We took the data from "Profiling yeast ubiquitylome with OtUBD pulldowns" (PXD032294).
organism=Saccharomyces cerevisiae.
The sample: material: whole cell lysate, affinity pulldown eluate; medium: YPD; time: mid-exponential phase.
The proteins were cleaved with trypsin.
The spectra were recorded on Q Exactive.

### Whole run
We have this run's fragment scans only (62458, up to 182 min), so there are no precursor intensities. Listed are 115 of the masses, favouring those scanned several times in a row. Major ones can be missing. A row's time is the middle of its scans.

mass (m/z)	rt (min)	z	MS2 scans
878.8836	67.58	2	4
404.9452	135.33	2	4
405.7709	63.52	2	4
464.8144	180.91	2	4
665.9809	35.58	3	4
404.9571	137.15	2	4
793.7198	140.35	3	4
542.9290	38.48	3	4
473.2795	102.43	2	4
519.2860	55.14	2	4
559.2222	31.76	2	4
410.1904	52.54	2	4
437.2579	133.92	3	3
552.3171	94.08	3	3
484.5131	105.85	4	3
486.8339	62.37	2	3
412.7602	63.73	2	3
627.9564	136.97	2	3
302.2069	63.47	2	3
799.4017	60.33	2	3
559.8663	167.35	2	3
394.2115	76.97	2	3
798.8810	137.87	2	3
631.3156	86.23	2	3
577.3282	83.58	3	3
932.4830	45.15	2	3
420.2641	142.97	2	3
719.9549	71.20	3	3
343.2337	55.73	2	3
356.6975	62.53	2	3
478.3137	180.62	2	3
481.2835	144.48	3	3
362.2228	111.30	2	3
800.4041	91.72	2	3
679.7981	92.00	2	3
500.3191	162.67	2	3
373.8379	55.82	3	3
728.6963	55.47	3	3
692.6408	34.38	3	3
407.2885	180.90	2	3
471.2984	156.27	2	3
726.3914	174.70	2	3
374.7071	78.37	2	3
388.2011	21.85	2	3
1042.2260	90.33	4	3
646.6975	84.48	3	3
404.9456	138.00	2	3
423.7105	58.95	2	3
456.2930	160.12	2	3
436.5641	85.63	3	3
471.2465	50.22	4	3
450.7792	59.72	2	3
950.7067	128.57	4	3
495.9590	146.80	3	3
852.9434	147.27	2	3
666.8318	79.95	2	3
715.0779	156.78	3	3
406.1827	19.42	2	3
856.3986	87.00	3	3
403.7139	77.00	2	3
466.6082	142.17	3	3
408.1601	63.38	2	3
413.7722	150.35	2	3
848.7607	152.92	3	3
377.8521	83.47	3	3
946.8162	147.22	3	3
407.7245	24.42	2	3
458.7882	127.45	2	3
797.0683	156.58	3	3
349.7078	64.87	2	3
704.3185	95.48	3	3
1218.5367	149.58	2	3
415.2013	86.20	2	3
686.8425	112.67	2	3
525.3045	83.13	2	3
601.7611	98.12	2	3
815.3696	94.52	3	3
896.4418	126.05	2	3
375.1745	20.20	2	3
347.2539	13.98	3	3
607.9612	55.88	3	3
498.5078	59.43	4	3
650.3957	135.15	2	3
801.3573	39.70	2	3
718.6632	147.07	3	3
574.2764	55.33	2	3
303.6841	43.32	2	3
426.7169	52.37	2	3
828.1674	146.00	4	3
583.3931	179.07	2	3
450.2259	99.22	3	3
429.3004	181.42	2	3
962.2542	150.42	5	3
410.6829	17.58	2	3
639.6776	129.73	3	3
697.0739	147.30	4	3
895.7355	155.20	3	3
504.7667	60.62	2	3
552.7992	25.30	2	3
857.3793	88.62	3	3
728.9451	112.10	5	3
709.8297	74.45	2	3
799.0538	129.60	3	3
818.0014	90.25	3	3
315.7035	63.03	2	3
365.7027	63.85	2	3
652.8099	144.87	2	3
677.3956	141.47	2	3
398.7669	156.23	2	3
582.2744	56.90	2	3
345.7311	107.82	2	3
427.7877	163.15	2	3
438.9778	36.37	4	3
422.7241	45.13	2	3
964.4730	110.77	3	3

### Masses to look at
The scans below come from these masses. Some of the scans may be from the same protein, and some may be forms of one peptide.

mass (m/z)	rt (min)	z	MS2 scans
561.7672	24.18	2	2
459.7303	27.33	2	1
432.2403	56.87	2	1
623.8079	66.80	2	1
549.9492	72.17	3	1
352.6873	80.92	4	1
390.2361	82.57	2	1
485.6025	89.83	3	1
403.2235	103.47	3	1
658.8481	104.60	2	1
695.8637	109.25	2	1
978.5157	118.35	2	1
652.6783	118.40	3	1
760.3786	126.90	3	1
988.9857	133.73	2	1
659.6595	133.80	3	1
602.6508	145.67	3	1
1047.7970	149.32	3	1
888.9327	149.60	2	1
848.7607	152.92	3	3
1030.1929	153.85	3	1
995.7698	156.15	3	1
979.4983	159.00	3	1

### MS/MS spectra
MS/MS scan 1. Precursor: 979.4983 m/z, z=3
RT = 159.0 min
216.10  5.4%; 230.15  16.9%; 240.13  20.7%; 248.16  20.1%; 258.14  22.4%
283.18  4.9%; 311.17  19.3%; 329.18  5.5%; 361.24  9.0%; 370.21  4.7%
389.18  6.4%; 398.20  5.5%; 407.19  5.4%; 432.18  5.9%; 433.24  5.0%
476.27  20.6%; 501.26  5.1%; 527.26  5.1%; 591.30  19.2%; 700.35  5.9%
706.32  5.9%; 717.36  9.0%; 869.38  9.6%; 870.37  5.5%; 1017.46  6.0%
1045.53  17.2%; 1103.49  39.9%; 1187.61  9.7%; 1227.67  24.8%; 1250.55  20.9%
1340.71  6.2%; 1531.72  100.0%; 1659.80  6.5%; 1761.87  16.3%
Possible identities:
- LGSASFTAINTLTKPALFSFYDDDITK 0.99
Peak annotations:
internal NT 216.10
a3 230.15
b3-H2O 240.13
y2 248.16
b3 258.14
b4-H2O 311.17
b4 329.18
y3 361.24
b5-H2O 398.20
internal ASFT 407.19
y4 476.27
y5 591.30
y6 706.32
b8-H2O 717.36
y7 869.38
b11-H2O 1045.53
y9 1103.49
y21²⁺ 1187.61
y10 1250.55
y13 1531.72
y14 1659.80

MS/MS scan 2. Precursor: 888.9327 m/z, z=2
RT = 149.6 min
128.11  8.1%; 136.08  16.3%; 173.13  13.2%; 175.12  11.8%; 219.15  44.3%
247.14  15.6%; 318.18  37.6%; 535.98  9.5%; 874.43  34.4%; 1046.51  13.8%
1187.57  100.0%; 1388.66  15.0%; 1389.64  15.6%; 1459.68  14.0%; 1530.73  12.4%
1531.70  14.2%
Possible identities:
- FVAASNPSEYFEFIR 0.90
Peak annotations:
immonium Y 136.08
y1 175.12
a2 219.15
b2 247.14
b3 318.18
y6 874.43
y9 1187.57
y11 1388.66
y12 1459.68
y13 1530.73

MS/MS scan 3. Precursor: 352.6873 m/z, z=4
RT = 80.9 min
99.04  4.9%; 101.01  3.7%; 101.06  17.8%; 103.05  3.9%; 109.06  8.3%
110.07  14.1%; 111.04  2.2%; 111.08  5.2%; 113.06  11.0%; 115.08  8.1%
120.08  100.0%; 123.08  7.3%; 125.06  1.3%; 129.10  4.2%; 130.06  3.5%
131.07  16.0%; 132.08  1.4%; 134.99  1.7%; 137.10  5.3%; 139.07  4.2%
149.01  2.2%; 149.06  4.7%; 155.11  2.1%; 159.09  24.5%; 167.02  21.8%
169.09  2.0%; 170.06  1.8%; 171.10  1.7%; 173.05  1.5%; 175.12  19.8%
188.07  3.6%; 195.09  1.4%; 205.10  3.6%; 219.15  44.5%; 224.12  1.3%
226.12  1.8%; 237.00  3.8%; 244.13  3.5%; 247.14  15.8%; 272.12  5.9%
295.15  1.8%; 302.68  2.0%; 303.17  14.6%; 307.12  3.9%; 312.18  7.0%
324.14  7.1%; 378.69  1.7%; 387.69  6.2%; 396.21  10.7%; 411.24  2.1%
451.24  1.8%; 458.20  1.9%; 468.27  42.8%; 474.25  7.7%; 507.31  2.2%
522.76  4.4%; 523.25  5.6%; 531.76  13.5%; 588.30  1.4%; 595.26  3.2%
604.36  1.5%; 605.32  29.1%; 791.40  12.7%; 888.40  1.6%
Possible identities: unidentified

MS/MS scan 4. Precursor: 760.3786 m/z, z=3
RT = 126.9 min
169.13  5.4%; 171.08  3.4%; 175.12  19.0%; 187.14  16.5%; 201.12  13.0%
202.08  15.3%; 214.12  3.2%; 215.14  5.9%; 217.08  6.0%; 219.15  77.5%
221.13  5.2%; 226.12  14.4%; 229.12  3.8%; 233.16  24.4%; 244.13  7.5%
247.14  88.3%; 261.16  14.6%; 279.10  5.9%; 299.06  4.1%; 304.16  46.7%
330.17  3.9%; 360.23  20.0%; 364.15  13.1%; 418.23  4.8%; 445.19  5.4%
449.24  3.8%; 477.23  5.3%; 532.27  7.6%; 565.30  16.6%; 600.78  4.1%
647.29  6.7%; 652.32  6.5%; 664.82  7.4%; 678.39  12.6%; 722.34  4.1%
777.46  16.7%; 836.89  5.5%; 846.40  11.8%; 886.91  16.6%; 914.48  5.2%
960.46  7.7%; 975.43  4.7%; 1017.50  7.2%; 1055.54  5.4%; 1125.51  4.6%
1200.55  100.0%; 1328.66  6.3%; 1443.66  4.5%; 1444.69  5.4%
Possible identities:
- VFLFTDIDKPQEAQDIDER 0.99
Peak annotations:
y1 175.12
internal DI-CO 201.12
internal TD 217.08
a2 219.15
internal PQ 226.12
internal DI 229.12
internal FL-CO 233.16
internal DK 244.13
b2 247.14
internal FL 261.16
y2 304.16
internal TDI 330.17
b3 360.23
internal FTD 364.15
internal TDID 445.19
internal LFTD 477.23
y4 532.27
y10²⁺ 600.78
y5 647.29
y11²⁺ 664.82
y12²⁺ 722.34
y7 846.40
y15²⁺ 886.91
y16²⁺ 960.46
y8 975.43
y10 1200.55
y11 1328.66
y12 1443.66

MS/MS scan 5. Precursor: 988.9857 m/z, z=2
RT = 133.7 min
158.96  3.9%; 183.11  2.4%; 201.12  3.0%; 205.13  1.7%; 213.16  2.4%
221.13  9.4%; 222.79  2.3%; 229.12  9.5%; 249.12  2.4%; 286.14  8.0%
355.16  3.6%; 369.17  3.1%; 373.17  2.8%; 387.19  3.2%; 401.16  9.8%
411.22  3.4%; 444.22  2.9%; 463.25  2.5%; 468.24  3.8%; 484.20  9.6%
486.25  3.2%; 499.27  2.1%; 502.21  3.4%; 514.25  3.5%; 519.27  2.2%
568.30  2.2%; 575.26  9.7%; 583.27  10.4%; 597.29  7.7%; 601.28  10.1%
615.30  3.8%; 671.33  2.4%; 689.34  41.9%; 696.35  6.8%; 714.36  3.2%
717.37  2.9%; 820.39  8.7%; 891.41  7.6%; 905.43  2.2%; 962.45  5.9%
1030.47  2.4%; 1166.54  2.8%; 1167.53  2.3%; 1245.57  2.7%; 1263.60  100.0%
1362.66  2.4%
Possible identities:
- IDLGDTVPGFAAMPESAASK 0.99
Peak annotations:
a2 201.12
b2 229.12
internal DLG 286.14
internal LGDT 387.19
internal DLGD 401.16
internal PGFAA 444.22
y5 463.25
a5 486.25
b5 514.25
y6-NH3 575.26
b6-H2O 597.29
b6 615.30
y7-H2O 671.33
y7 689.34
b7-H2O 696.35
b7 714.36
y8 820.39
y9 891.41
y10 962.45
y12 1166.54
y13-H2O 1245.57
y13 1263.60
y14 1362.66

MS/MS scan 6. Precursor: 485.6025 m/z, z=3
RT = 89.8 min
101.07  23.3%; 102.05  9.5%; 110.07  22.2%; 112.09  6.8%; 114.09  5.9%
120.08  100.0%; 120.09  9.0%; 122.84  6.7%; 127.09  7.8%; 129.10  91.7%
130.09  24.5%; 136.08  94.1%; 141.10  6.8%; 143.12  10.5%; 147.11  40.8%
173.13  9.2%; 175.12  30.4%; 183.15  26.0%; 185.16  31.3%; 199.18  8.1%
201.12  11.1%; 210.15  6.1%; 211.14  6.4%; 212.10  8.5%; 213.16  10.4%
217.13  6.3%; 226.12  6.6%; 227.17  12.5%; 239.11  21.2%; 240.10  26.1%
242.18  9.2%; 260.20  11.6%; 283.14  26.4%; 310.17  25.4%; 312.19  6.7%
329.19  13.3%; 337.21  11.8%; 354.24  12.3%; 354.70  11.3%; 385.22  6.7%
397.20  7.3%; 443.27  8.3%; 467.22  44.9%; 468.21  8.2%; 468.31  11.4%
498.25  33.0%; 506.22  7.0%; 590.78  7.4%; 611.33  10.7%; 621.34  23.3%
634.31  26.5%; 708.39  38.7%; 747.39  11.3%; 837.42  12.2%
Possible identities:
- IKNYDLPITSYK 0.99
Peak annotations:
y1-H2O 129.10
y1-NH3 130.09
immonium Y 136.08
y1 147.11
b2 242.18
y2 310.17
internal PIT 312.19
y6²⁺ 354.70
y3 397.20
y4 498.25
internal NYDL 506.22
y5 611.33
b5 634.31
y6 708.39
b6 747.39

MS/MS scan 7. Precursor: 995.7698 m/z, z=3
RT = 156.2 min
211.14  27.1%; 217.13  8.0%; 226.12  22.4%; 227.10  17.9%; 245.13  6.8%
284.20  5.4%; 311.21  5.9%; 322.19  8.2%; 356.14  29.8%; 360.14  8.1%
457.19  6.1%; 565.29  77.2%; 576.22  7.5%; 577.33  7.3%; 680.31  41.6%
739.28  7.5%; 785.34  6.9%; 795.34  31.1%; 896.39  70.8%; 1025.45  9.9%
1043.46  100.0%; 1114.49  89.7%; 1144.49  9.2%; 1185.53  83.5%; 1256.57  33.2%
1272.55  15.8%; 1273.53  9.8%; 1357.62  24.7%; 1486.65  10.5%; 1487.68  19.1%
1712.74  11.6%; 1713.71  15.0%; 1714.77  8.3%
Possible identities: no peptide assigned

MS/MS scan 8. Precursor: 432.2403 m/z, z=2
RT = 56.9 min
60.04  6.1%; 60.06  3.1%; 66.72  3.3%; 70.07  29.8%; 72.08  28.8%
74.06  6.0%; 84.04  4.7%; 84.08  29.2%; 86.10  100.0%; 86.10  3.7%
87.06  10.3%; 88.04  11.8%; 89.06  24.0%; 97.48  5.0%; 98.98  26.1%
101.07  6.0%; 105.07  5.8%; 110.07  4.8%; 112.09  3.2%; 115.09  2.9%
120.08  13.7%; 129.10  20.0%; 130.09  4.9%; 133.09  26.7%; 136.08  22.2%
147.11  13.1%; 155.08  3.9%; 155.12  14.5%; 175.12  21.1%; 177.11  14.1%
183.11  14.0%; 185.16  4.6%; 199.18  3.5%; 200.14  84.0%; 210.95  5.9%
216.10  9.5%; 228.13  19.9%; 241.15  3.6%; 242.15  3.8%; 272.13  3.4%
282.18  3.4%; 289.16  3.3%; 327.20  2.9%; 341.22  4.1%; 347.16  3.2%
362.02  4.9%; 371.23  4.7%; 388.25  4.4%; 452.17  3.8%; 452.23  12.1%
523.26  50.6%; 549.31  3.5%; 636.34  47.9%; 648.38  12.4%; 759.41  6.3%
Possible identities:
- NLIAYNR 0.98
Peak annotations:
immonium L/I 86.10
a1 87.06
immonium R-NH3 112.09
immonium Y 136.08
y1 175.12
a2 200.14
b2 228.13
y2-NH3 272.13
y2 289.16
b3 341.22
y3 452.23
y4 523.26
y5 636.34

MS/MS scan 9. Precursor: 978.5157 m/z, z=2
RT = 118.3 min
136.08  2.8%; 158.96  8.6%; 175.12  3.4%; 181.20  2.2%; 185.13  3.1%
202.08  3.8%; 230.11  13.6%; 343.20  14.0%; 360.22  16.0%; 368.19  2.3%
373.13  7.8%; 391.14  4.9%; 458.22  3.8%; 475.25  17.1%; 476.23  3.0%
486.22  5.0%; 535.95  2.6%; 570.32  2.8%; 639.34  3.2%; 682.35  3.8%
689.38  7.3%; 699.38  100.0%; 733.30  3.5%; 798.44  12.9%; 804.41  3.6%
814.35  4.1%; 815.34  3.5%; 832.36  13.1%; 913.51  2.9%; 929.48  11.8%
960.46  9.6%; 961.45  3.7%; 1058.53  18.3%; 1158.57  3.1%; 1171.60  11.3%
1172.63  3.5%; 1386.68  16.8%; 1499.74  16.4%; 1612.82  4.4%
Possible identities:
- ALLSNASQLEMVPPSATAR 0.90
Peak annotations:
y1 175.12
b2 185.13
internal SN 202.08
internal SQLE 458.22
b6 570.32
b7-H2O 639.34
y7-NH3 682.35
y7 699.38
y8 798.44
y9 929.48
y10 1058.53
b11 1158.57
y11 1171.60
y13 1386.68

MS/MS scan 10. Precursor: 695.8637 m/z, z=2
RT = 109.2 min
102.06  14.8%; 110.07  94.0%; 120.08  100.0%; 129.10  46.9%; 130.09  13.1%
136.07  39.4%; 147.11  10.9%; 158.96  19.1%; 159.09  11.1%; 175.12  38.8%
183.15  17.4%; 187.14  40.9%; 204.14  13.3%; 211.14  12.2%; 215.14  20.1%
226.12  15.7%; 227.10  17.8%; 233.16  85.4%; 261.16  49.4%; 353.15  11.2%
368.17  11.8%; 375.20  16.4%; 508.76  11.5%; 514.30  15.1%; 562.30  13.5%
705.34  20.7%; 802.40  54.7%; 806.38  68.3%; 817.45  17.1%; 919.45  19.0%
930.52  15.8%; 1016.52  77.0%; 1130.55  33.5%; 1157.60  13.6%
Possible identities:
- FLNPITGEDVTGK 0.99
Peak annotations:
immonium E 102.06
immonium F 120.08
y1-H2O 129.10
y1-NH3 130.09
y1 147.11
internal PI-CO 183.15
internal IT-CO 187.14
y2 204.14
internal PI 211.14
internal IT 215.14
a2 233.16
b2 261.16
b3 375.20
y10²⁺ 508.76
y7 705.34
y8 806.38
y10 1016.52
y11 1130.55

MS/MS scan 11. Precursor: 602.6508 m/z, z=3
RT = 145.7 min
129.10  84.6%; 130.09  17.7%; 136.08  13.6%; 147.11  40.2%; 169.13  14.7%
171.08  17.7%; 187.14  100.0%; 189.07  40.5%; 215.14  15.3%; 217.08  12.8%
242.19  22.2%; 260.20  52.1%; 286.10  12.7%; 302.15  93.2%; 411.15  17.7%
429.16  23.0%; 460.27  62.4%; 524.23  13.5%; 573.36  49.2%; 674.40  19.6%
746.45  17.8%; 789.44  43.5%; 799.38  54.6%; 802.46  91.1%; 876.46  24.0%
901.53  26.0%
Possible identities:
- ESETLKELSDTIAELK 0.99
Peak annotations:
y1-H2O 129.10
y1-NH3 130.09
y1 147.11
internal TL-CO 187.14
internal TL 215.14
b2 217.08
y2-H2O 242.19
y2 260.20
b4-H2O 429.16
y4 460.27
y5 573.36
y6 674.40
b7-H2O 799.38
y8 876.46

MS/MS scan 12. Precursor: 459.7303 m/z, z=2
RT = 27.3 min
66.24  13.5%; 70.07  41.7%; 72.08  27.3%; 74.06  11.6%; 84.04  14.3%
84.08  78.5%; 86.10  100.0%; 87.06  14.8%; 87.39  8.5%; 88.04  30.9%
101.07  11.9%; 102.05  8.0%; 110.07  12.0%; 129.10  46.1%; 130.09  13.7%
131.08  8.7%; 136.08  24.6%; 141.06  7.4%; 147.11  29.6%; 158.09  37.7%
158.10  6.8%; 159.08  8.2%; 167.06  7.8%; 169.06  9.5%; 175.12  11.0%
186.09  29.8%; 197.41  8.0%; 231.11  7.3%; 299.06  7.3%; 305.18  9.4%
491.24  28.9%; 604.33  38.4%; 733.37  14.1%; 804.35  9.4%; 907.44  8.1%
Possible identities:
- NAELGEGTK 0.95
Peak annotations:
immonium T 74.06
immonium E-H2O 84.04
immonium K-NH3 84.08
immonium L/I 86.10
a1 87.06
immonium E 102.05
y1-H2O 129.10
y1-NH3 130.09
internal GT-CO 131.08
internal GT-H2O 141.06
y1 147.11
a2 158.09
internal GT 159.08
b2-NH3 169.06
b2 186.09
y3 305.18
y5 491.24
y6 604.33
y7 733.37

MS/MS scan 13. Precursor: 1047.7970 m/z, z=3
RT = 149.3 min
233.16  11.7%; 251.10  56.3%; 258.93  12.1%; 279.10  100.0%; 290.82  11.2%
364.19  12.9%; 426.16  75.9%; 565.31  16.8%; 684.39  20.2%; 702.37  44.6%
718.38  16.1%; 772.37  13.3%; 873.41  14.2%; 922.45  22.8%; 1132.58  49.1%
Possible identities:
- DYFLYDGYEDEINEENPLGYHGYVAR 0.60
Peak annotations:
a2 251.10
b2 279.10
b3 426.16
y5 565.31
y6 702.37
y8 922.45
y10 1132.58

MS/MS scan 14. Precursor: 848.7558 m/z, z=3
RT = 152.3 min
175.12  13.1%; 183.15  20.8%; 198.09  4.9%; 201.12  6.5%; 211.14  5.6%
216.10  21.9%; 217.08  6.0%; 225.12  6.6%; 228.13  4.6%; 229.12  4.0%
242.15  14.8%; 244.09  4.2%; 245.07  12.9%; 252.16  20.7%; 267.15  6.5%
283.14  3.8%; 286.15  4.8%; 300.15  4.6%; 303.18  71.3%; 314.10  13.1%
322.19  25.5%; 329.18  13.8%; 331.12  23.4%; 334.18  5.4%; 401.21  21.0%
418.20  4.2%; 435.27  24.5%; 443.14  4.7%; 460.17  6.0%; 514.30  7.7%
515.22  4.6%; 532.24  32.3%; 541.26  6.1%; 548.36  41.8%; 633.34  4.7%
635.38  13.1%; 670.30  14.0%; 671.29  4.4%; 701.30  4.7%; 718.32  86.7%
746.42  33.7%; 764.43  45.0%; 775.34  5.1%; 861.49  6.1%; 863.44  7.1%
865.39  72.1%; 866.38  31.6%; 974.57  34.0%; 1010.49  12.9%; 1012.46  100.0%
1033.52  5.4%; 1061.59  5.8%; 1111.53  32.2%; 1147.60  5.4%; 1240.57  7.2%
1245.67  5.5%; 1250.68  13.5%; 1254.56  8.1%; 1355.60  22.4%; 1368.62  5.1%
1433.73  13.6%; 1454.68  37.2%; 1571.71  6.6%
Possible identities:
- LAHLLSEPISQDEVFFWNDQR 0.99
Peak annotations:
y1 175.12
internal PI-CO 183.15
internal SQ-H2O 198.09
internal LS 201.12
internal PI 211.14
internal SQ 216.10
internal SE 217.08
internal EV 229.12
internal QD 244.09
internal DE 245.07
y2-NH3 286.15
y2 303.18
b3 322.19
internal ISQ 329.18
internal SQD 331.12
y3 418.20
b4 435.27
internal SQDE 460.17
y4-NH3 515.22
y4 532.24
internal PISQD 541.26
b5 548.36
b6 635.38
y5-NH3 701.30
y5 718.32
b7-H2O 746.42
b7 764.43
b8 861.49
y6 865.39
b9 974.57
y7 1012.46
b10 1061.59
y8 1111.53
y9 1240.57
y10 1355.60
b13 1433.73

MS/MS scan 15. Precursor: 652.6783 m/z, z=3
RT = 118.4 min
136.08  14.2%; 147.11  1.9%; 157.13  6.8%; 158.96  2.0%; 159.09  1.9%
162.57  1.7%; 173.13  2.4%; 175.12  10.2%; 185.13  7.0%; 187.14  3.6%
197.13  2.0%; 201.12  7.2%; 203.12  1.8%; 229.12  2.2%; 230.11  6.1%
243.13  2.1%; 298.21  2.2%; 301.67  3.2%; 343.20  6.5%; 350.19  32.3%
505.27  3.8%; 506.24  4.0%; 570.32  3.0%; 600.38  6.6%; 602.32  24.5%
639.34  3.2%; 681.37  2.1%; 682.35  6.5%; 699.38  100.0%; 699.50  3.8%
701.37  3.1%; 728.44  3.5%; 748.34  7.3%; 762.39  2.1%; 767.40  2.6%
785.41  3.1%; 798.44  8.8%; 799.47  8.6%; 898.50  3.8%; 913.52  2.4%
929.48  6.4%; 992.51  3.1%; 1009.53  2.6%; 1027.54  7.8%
Same neutral mass as scan 9, in a different charge state and at about the same time. Shared peaks include scan 9's b2, b6, y1, y7, y8 and y9.
Possible identities:
- ALLSNASQLEMVPPSATAR 0.99
Peak annotations:
a2 157.13
internal LS-CO 173.13
y1 175.12
b2 185.13
internal VP 197.13
internal LS 201.12
internal LE 243.13
b3 298.21
y6²⁺ 301.67
y7²⁺ 350.19
y5 505.27
b6 570.32
y6 602.32
b7-H2O 639.34
y7-H2O 681.37
y7-NH3 682.35
y7 699.38
b8-H2O 767.40
b8 785.41
y8 798.44
b9 898.50
y9 929.48
b10-H2O 1009.53
b10 1027.54

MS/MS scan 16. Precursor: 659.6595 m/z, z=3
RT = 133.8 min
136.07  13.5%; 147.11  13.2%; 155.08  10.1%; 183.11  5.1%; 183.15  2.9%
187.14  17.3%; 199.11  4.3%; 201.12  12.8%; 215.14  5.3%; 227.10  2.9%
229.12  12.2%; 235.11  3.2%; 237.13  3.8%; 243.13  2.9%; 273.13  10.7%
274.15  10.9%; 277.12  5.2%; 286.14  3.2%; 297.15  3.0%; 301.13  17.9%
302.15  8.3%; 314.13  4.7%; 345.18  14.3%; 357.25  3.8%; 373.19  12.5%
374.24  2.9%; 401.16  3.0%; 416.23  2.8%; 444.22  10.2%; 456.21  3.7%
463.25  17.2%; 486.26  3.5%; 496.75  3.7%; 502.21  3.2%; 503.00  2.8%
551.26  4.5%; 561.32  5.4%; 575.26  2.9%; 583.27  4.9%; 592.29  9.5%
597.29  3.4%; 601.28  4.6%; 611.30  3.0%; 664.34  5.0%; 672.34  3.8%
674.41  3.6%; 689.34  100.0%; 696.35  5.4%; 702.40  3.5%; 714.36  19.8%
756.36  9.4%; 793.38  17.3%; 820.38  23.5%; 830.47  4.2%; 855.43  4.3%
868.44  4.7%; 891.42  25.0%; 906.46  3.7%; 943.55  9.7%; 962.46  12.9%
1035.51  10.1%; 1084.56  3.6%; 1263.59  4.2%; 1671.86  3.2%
Same neutral mass as scan 5, in a different charge state and at about the same time. Recurring here: scan 5's b2, b7, y5, y7, y8, y9, y10 and y13.
Possible identities:
- IDLGDTVPGFAAMPESAASK 0.99
Peak annotations:
y1 147.11
internal PG 155.08
internal PE-CO 199.11
a2 201.12
internal PE 227.10
b2 229.12
internal DLG 286.14
internal PGF 302.15
internal PES 314.13
y7²⁺ 345.18
internal PGFA 373.19
internal DLGD 401.16
internal PGFAA 444.22
internal PESAA 456.21
y5 463.25
y6-NH3 575.26
y6 592.29
y7 689.34
b7-H2O 696.35
b7 714.36
y8 820.38
b9 868.44
y9 891.42
y10 962.46
y13 1263.59
Likely co-fragmented peptide: HYAGVLDVHFVSNIDGTHIAETLK/4 at m/z 659.84, with b2 301.13, y5 561.32, y6 674.41, b7 756.36, b8 855.43, y10 1084.56

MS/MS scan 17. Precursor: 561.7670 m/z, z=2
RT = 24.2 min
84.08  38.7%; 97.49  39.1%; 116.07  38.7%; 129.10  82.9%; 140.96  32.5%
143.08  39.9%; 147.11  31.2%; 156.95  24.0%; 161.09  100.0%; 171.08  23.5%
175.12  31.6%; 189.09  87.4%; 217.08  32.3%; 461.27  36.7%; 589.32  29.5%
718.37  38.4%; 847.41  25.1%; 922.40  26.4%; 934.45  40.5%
Possible identities:
- STSEEQSNLK 0.99
Peak annotations:
immonium K-NH3 84.08
y1-H2O 129.10
y1 147.11
a2 161.09
b2-H2O 171.08
b2 189.09
internal SE 217.08
y4 461.27
y5 589.32
y6 718.37
y7 847.41
y8 934.45

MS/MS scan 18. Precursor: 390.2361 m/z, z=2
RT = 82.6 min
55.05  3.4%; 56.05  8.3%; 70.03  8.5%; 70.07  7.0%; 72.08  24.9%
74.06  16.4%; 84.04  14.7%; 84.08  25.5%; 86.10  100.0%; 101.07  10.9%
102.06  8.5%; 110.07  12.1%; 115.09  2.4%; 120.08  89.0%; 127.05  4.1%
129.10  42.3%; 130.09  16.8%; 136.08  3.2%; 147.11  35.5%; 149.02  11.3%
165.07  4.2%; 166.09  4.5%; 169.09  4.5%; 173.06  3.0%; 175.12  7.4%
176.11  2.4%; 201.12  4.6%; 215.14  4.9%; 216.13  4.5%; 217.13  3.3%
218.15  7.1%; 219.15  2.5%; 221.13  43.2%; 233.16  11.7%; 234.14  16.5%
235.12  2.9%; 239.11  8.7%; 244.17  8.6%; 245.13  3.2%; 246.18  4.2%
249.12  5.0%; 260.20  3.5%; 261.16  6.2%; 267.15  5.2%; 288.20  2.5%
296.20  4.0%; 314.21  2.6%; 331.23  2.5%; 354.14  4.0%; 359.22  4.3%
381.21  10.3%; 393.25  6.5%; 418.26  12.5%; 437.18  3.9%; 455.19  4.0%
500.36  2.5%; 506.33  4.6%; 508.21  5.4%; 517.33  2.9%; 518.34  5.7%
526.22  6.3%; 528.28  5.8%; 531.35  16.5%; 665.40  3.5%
Possible identities:
- TFISLAK 0.99
Peak annotations:
a1 74.06
immonium K-NH3 84.08
immonium L/I 86.10
immonium F 120.08
y1-H2O 129.10
y1-NH3 130.09
y1 147.11
y2-NH3 201.12
y2 218.15
a2 221.13
internal FI-CO 233.16
b2 249.12
internal FI 261.16
y3-NH3 314.21
y3 331.23
y4 418.26
y5 531.35

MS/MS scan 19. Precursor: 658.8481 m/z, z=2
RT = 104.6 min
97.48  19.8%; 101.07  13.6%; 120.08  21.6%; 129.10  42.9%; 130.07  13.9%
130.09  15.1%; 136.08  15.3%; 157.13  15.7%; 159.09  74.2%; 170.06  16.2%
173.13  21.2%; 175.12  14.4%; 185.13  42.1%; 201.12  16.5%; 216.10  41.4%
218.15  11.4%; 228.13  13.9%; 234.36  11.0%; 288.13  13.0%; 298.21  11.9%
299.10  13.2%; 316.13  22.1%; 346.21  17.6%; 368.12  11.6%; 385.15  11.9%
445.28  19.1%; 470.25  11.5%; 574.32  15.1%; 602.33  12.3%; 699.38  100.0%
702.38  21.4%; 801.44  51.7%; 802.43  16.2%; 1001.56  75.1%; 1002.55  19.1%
Possible identities:
- WESIVQEVQAK 0.99
Peak annotations:
immonium Q 101.07
y1-H2O 129.10
y1-NH3 130.09
immonium W 159.09
y2-NH3 201.12
y2 218.15
internal VQ 228.13
a2 288.13
b2 316.13
y3 346.21
b3-H2O 385.15
y4 445.28
y5 574.32
y6 702.38
y7 801.44
y9 1001.56

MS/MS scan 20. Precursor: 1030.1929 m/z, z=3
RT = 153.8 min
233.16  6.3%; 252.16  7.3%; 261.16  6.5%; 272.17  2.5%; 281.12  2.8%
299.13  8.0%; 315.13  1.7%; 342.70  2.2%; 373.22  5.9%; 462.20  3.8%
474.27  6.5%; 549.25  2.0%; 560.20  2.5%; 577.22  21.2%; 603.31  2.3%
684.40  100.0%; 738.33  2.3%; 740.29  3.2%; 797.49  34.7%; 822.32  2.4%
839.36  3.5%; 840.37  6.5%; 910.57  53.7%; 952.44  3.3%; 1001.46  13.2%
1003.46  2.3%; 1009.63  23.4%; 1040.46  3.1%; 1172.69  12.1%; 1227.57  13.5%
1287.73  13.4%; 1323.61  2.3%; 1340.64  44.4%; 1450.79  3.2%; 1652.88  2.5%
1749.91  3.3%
Possible identities:
- FLENVSSHSPELPSNYDYVLLPITTPR 0.99
Peak annotations:
a2 233.16
b2 261.16
y2 272.17
internal PSN-H2O 281.12
internal PSN 299.13
y6²⁺ 342.70
y3 373.22
internal PSNY 462.20
y4 474.27
internal PSNYD 577.22
b5 603.31
y6 684.40
y7 797.49
y8 910.57
b9 1001.46
y9 1009.63
b18²⁺ 1040.46
y10 1172.69
b11 1227.57
y11 1287.73
b12-NH3 1323.61
b12 1340.64
y12 1450.79

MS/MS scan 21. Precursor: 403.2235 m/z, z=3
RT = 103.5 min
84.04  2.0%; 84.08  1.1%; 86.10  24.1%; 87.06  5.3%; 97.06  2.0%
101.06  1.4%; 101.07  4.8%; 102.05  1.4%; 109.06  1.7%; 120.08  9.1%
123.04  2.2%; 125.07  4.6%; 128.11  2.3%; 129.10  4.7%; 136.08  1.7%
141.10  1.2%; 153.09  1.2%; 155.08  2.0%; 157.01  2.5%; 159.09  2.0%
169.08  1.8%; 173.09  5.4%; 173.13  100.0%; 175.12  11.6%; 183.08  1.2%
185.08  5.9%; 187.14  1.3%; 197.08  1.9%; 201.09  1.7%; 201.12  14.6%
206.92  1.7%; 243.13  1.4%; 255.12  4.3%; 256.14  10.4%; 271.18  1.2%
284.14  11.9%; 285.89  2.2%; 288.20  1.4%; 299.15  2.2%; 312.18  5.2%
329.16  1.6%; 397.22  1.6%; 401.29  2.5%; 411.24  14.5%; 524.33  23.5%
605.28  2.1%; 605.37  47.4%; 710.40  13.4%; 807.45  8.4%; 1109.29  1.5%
Possible identities:
- SLEAPWIVHR 0.99
Peak annotations:
immonium E-H2O 84.04
immonium L/I 86.10
immonium E 102.05
immonium W 159.09
internal EA-CO 173.09
a2 173.13
y1 175.12
internal EA-H2O 183.08
internal EA 201.09
b2 201.12
internal LE 243.13
internal PW-CO 256.14
internal PW 284.14
y2 312.18
precursor-H2O³⁺ 397.22
y3 411.24
y4 524.33
y5 710.40
y6 807.45

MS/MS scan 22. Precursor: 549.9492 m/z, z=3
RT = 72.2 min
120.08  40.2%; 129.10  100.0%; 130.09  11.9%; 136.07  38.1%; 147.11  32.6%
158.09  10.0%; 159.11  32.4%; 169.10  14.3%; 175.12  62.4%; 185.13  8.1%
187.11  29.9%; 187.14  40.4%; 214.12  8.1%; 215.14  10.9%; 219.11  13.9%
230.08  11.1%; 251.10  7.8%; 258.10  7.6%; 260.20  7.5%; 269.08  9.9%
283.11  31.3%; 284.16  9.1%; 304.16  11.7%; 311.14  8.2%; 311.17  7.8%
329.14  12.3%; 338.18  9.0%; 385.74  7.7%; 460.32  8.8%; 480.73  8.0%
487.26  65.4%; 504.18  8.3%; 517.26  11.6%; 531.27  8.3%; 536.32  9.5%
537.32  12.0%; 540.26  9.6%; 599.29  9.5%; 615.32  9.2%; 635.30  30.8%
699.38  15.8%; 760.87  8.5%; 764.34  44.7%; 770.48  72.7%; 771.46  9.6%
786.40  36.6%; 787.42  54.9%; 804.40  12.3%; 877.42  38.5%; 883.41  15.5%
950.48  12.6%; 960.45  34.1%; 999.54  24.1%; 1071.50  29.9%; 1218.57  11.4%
Possible identities:
- KSTLFGHLETTEER 0.99
Peak annotations:
immonium F 120.08
y1-NH3 158.09
y1 175.12
y2 304.16
y5 635.30
y6 764.34
y7 877.42
y9 1071.50
y10 1218.57

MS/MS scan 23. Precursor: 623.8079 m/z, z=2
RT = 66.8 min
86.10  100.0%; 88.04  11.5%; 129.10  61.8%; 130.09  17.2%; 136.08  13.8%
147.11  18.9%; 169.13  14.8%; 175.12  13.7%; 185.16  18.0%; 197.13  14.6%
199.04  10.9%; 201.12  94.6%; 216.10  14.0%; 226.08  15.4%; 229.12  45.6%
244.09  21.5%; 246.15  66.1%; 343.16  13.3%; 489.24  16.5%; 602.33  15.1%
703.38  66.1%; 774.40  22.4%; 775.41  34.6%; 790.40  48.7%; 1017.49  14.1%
Possible identities:
- DLNEATLQDAR at M+1 0.99
Peak annotations:
immonium L/I 86.10
a1 88.04
y1 175.12
a2 201.12
internal NE-CO 216.10
internal NE-H2O 226.08
b2 229.12
internal NE 244.09
y2 246.15
b3 343.16
y4 489.24
y5 602.33
y6 703.38
y7 774.40
y7 iso1 775.41
y9 1017.49

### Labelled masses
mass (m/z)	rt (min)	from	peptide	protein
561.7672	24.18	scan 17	STSEEQSNLK	USO1
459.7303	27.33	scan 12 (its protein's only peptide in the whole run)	NAELGEGTK	RIC1 (rests on one peptide)
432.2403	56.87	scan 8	NLIAYNR	ADE4
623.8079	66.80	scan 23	DLNEATLQDAR at M+1	IRA2
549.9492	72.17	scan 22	KSTLFGHLETTEER	GCD2
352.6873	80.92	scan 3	unknown	-
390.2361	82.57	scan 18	TFISLAK	IRA2
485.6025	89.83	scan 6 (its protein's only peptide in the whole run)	IKNYDLPITSYK	STE13 (rests on one peptide)
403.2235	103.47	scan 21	SLEAPWIVHR	HSL7
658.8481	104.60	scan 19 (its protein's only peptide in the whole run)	WESIVQEVQAK	PLB2 (rests on one peptide)
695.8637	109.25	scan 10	FLNPITGEDVTGK	YKU70
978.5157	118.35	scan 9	ALLSNASQLEMVPPSATAR	NSG1
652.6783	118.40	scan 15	ALLSNASQLEMVPPSATAR	NSG1
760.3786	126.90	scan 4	VFLFTDIDKPQEAQDIDER	YKU70
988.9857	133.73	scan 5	IDLGDTVPGFAAMPESAASK	LAG1
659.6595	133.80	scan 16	IDLGDTVPGFAAMPESAASK	LAG1
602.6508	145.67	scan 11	ESETLKELSDTIAELK	PEX14
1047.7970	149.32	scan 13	DYFLYDGYEDEINEENPLGYHGYVAR (uncertain)	UBP12, if the peptide is right
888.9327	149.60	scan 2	FVAASNPSEYFEFIR	IRA2
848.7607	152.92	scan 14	LAHLLSEPISQDEVFFWNDQR	USO1
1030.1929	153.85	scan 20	FLENVSSHSPELPSNYDYVLLPITTPR	HSL7
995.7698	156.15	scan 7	unknown	-
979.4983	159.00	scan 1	LGSASFTAINTLTKPALFSFYDDDITK	NSG1

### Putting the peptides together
- Scans 1, 9 and 15: 2 peptides of Protein NSG1 (NSG1, P38837). These scans cover residues 35-61 and 70-88 of its 291 residues.
- Scans 2, 18 and 23: 3 peptides of Inhibitory regulator protein IRA2 (IRA2, P19158). These scans cover residues 248-262, 1041-1051 and 1877-1883 of its 3079 residues.
- Scans 4 and 10: 2 peptides of ATP-dependent DNA helicase II subunit 1 (YKU70, P32807). These scans cover residues 168-186 and 318-330 of its 602 residues.
- Scans 14 and 17: 2 peptides of Intracellular protein transport protein USO1 (USO1, P25386). These scans cover residues 278-298 and 1212-1221 of its 1790 residues.
- Scans 20 and 21: 2 peptides of Protein arginine N-methyltransferase HSL7 (HSL7, P38274). These scans cover residues 24-50 and 519-528 of its 827 residues.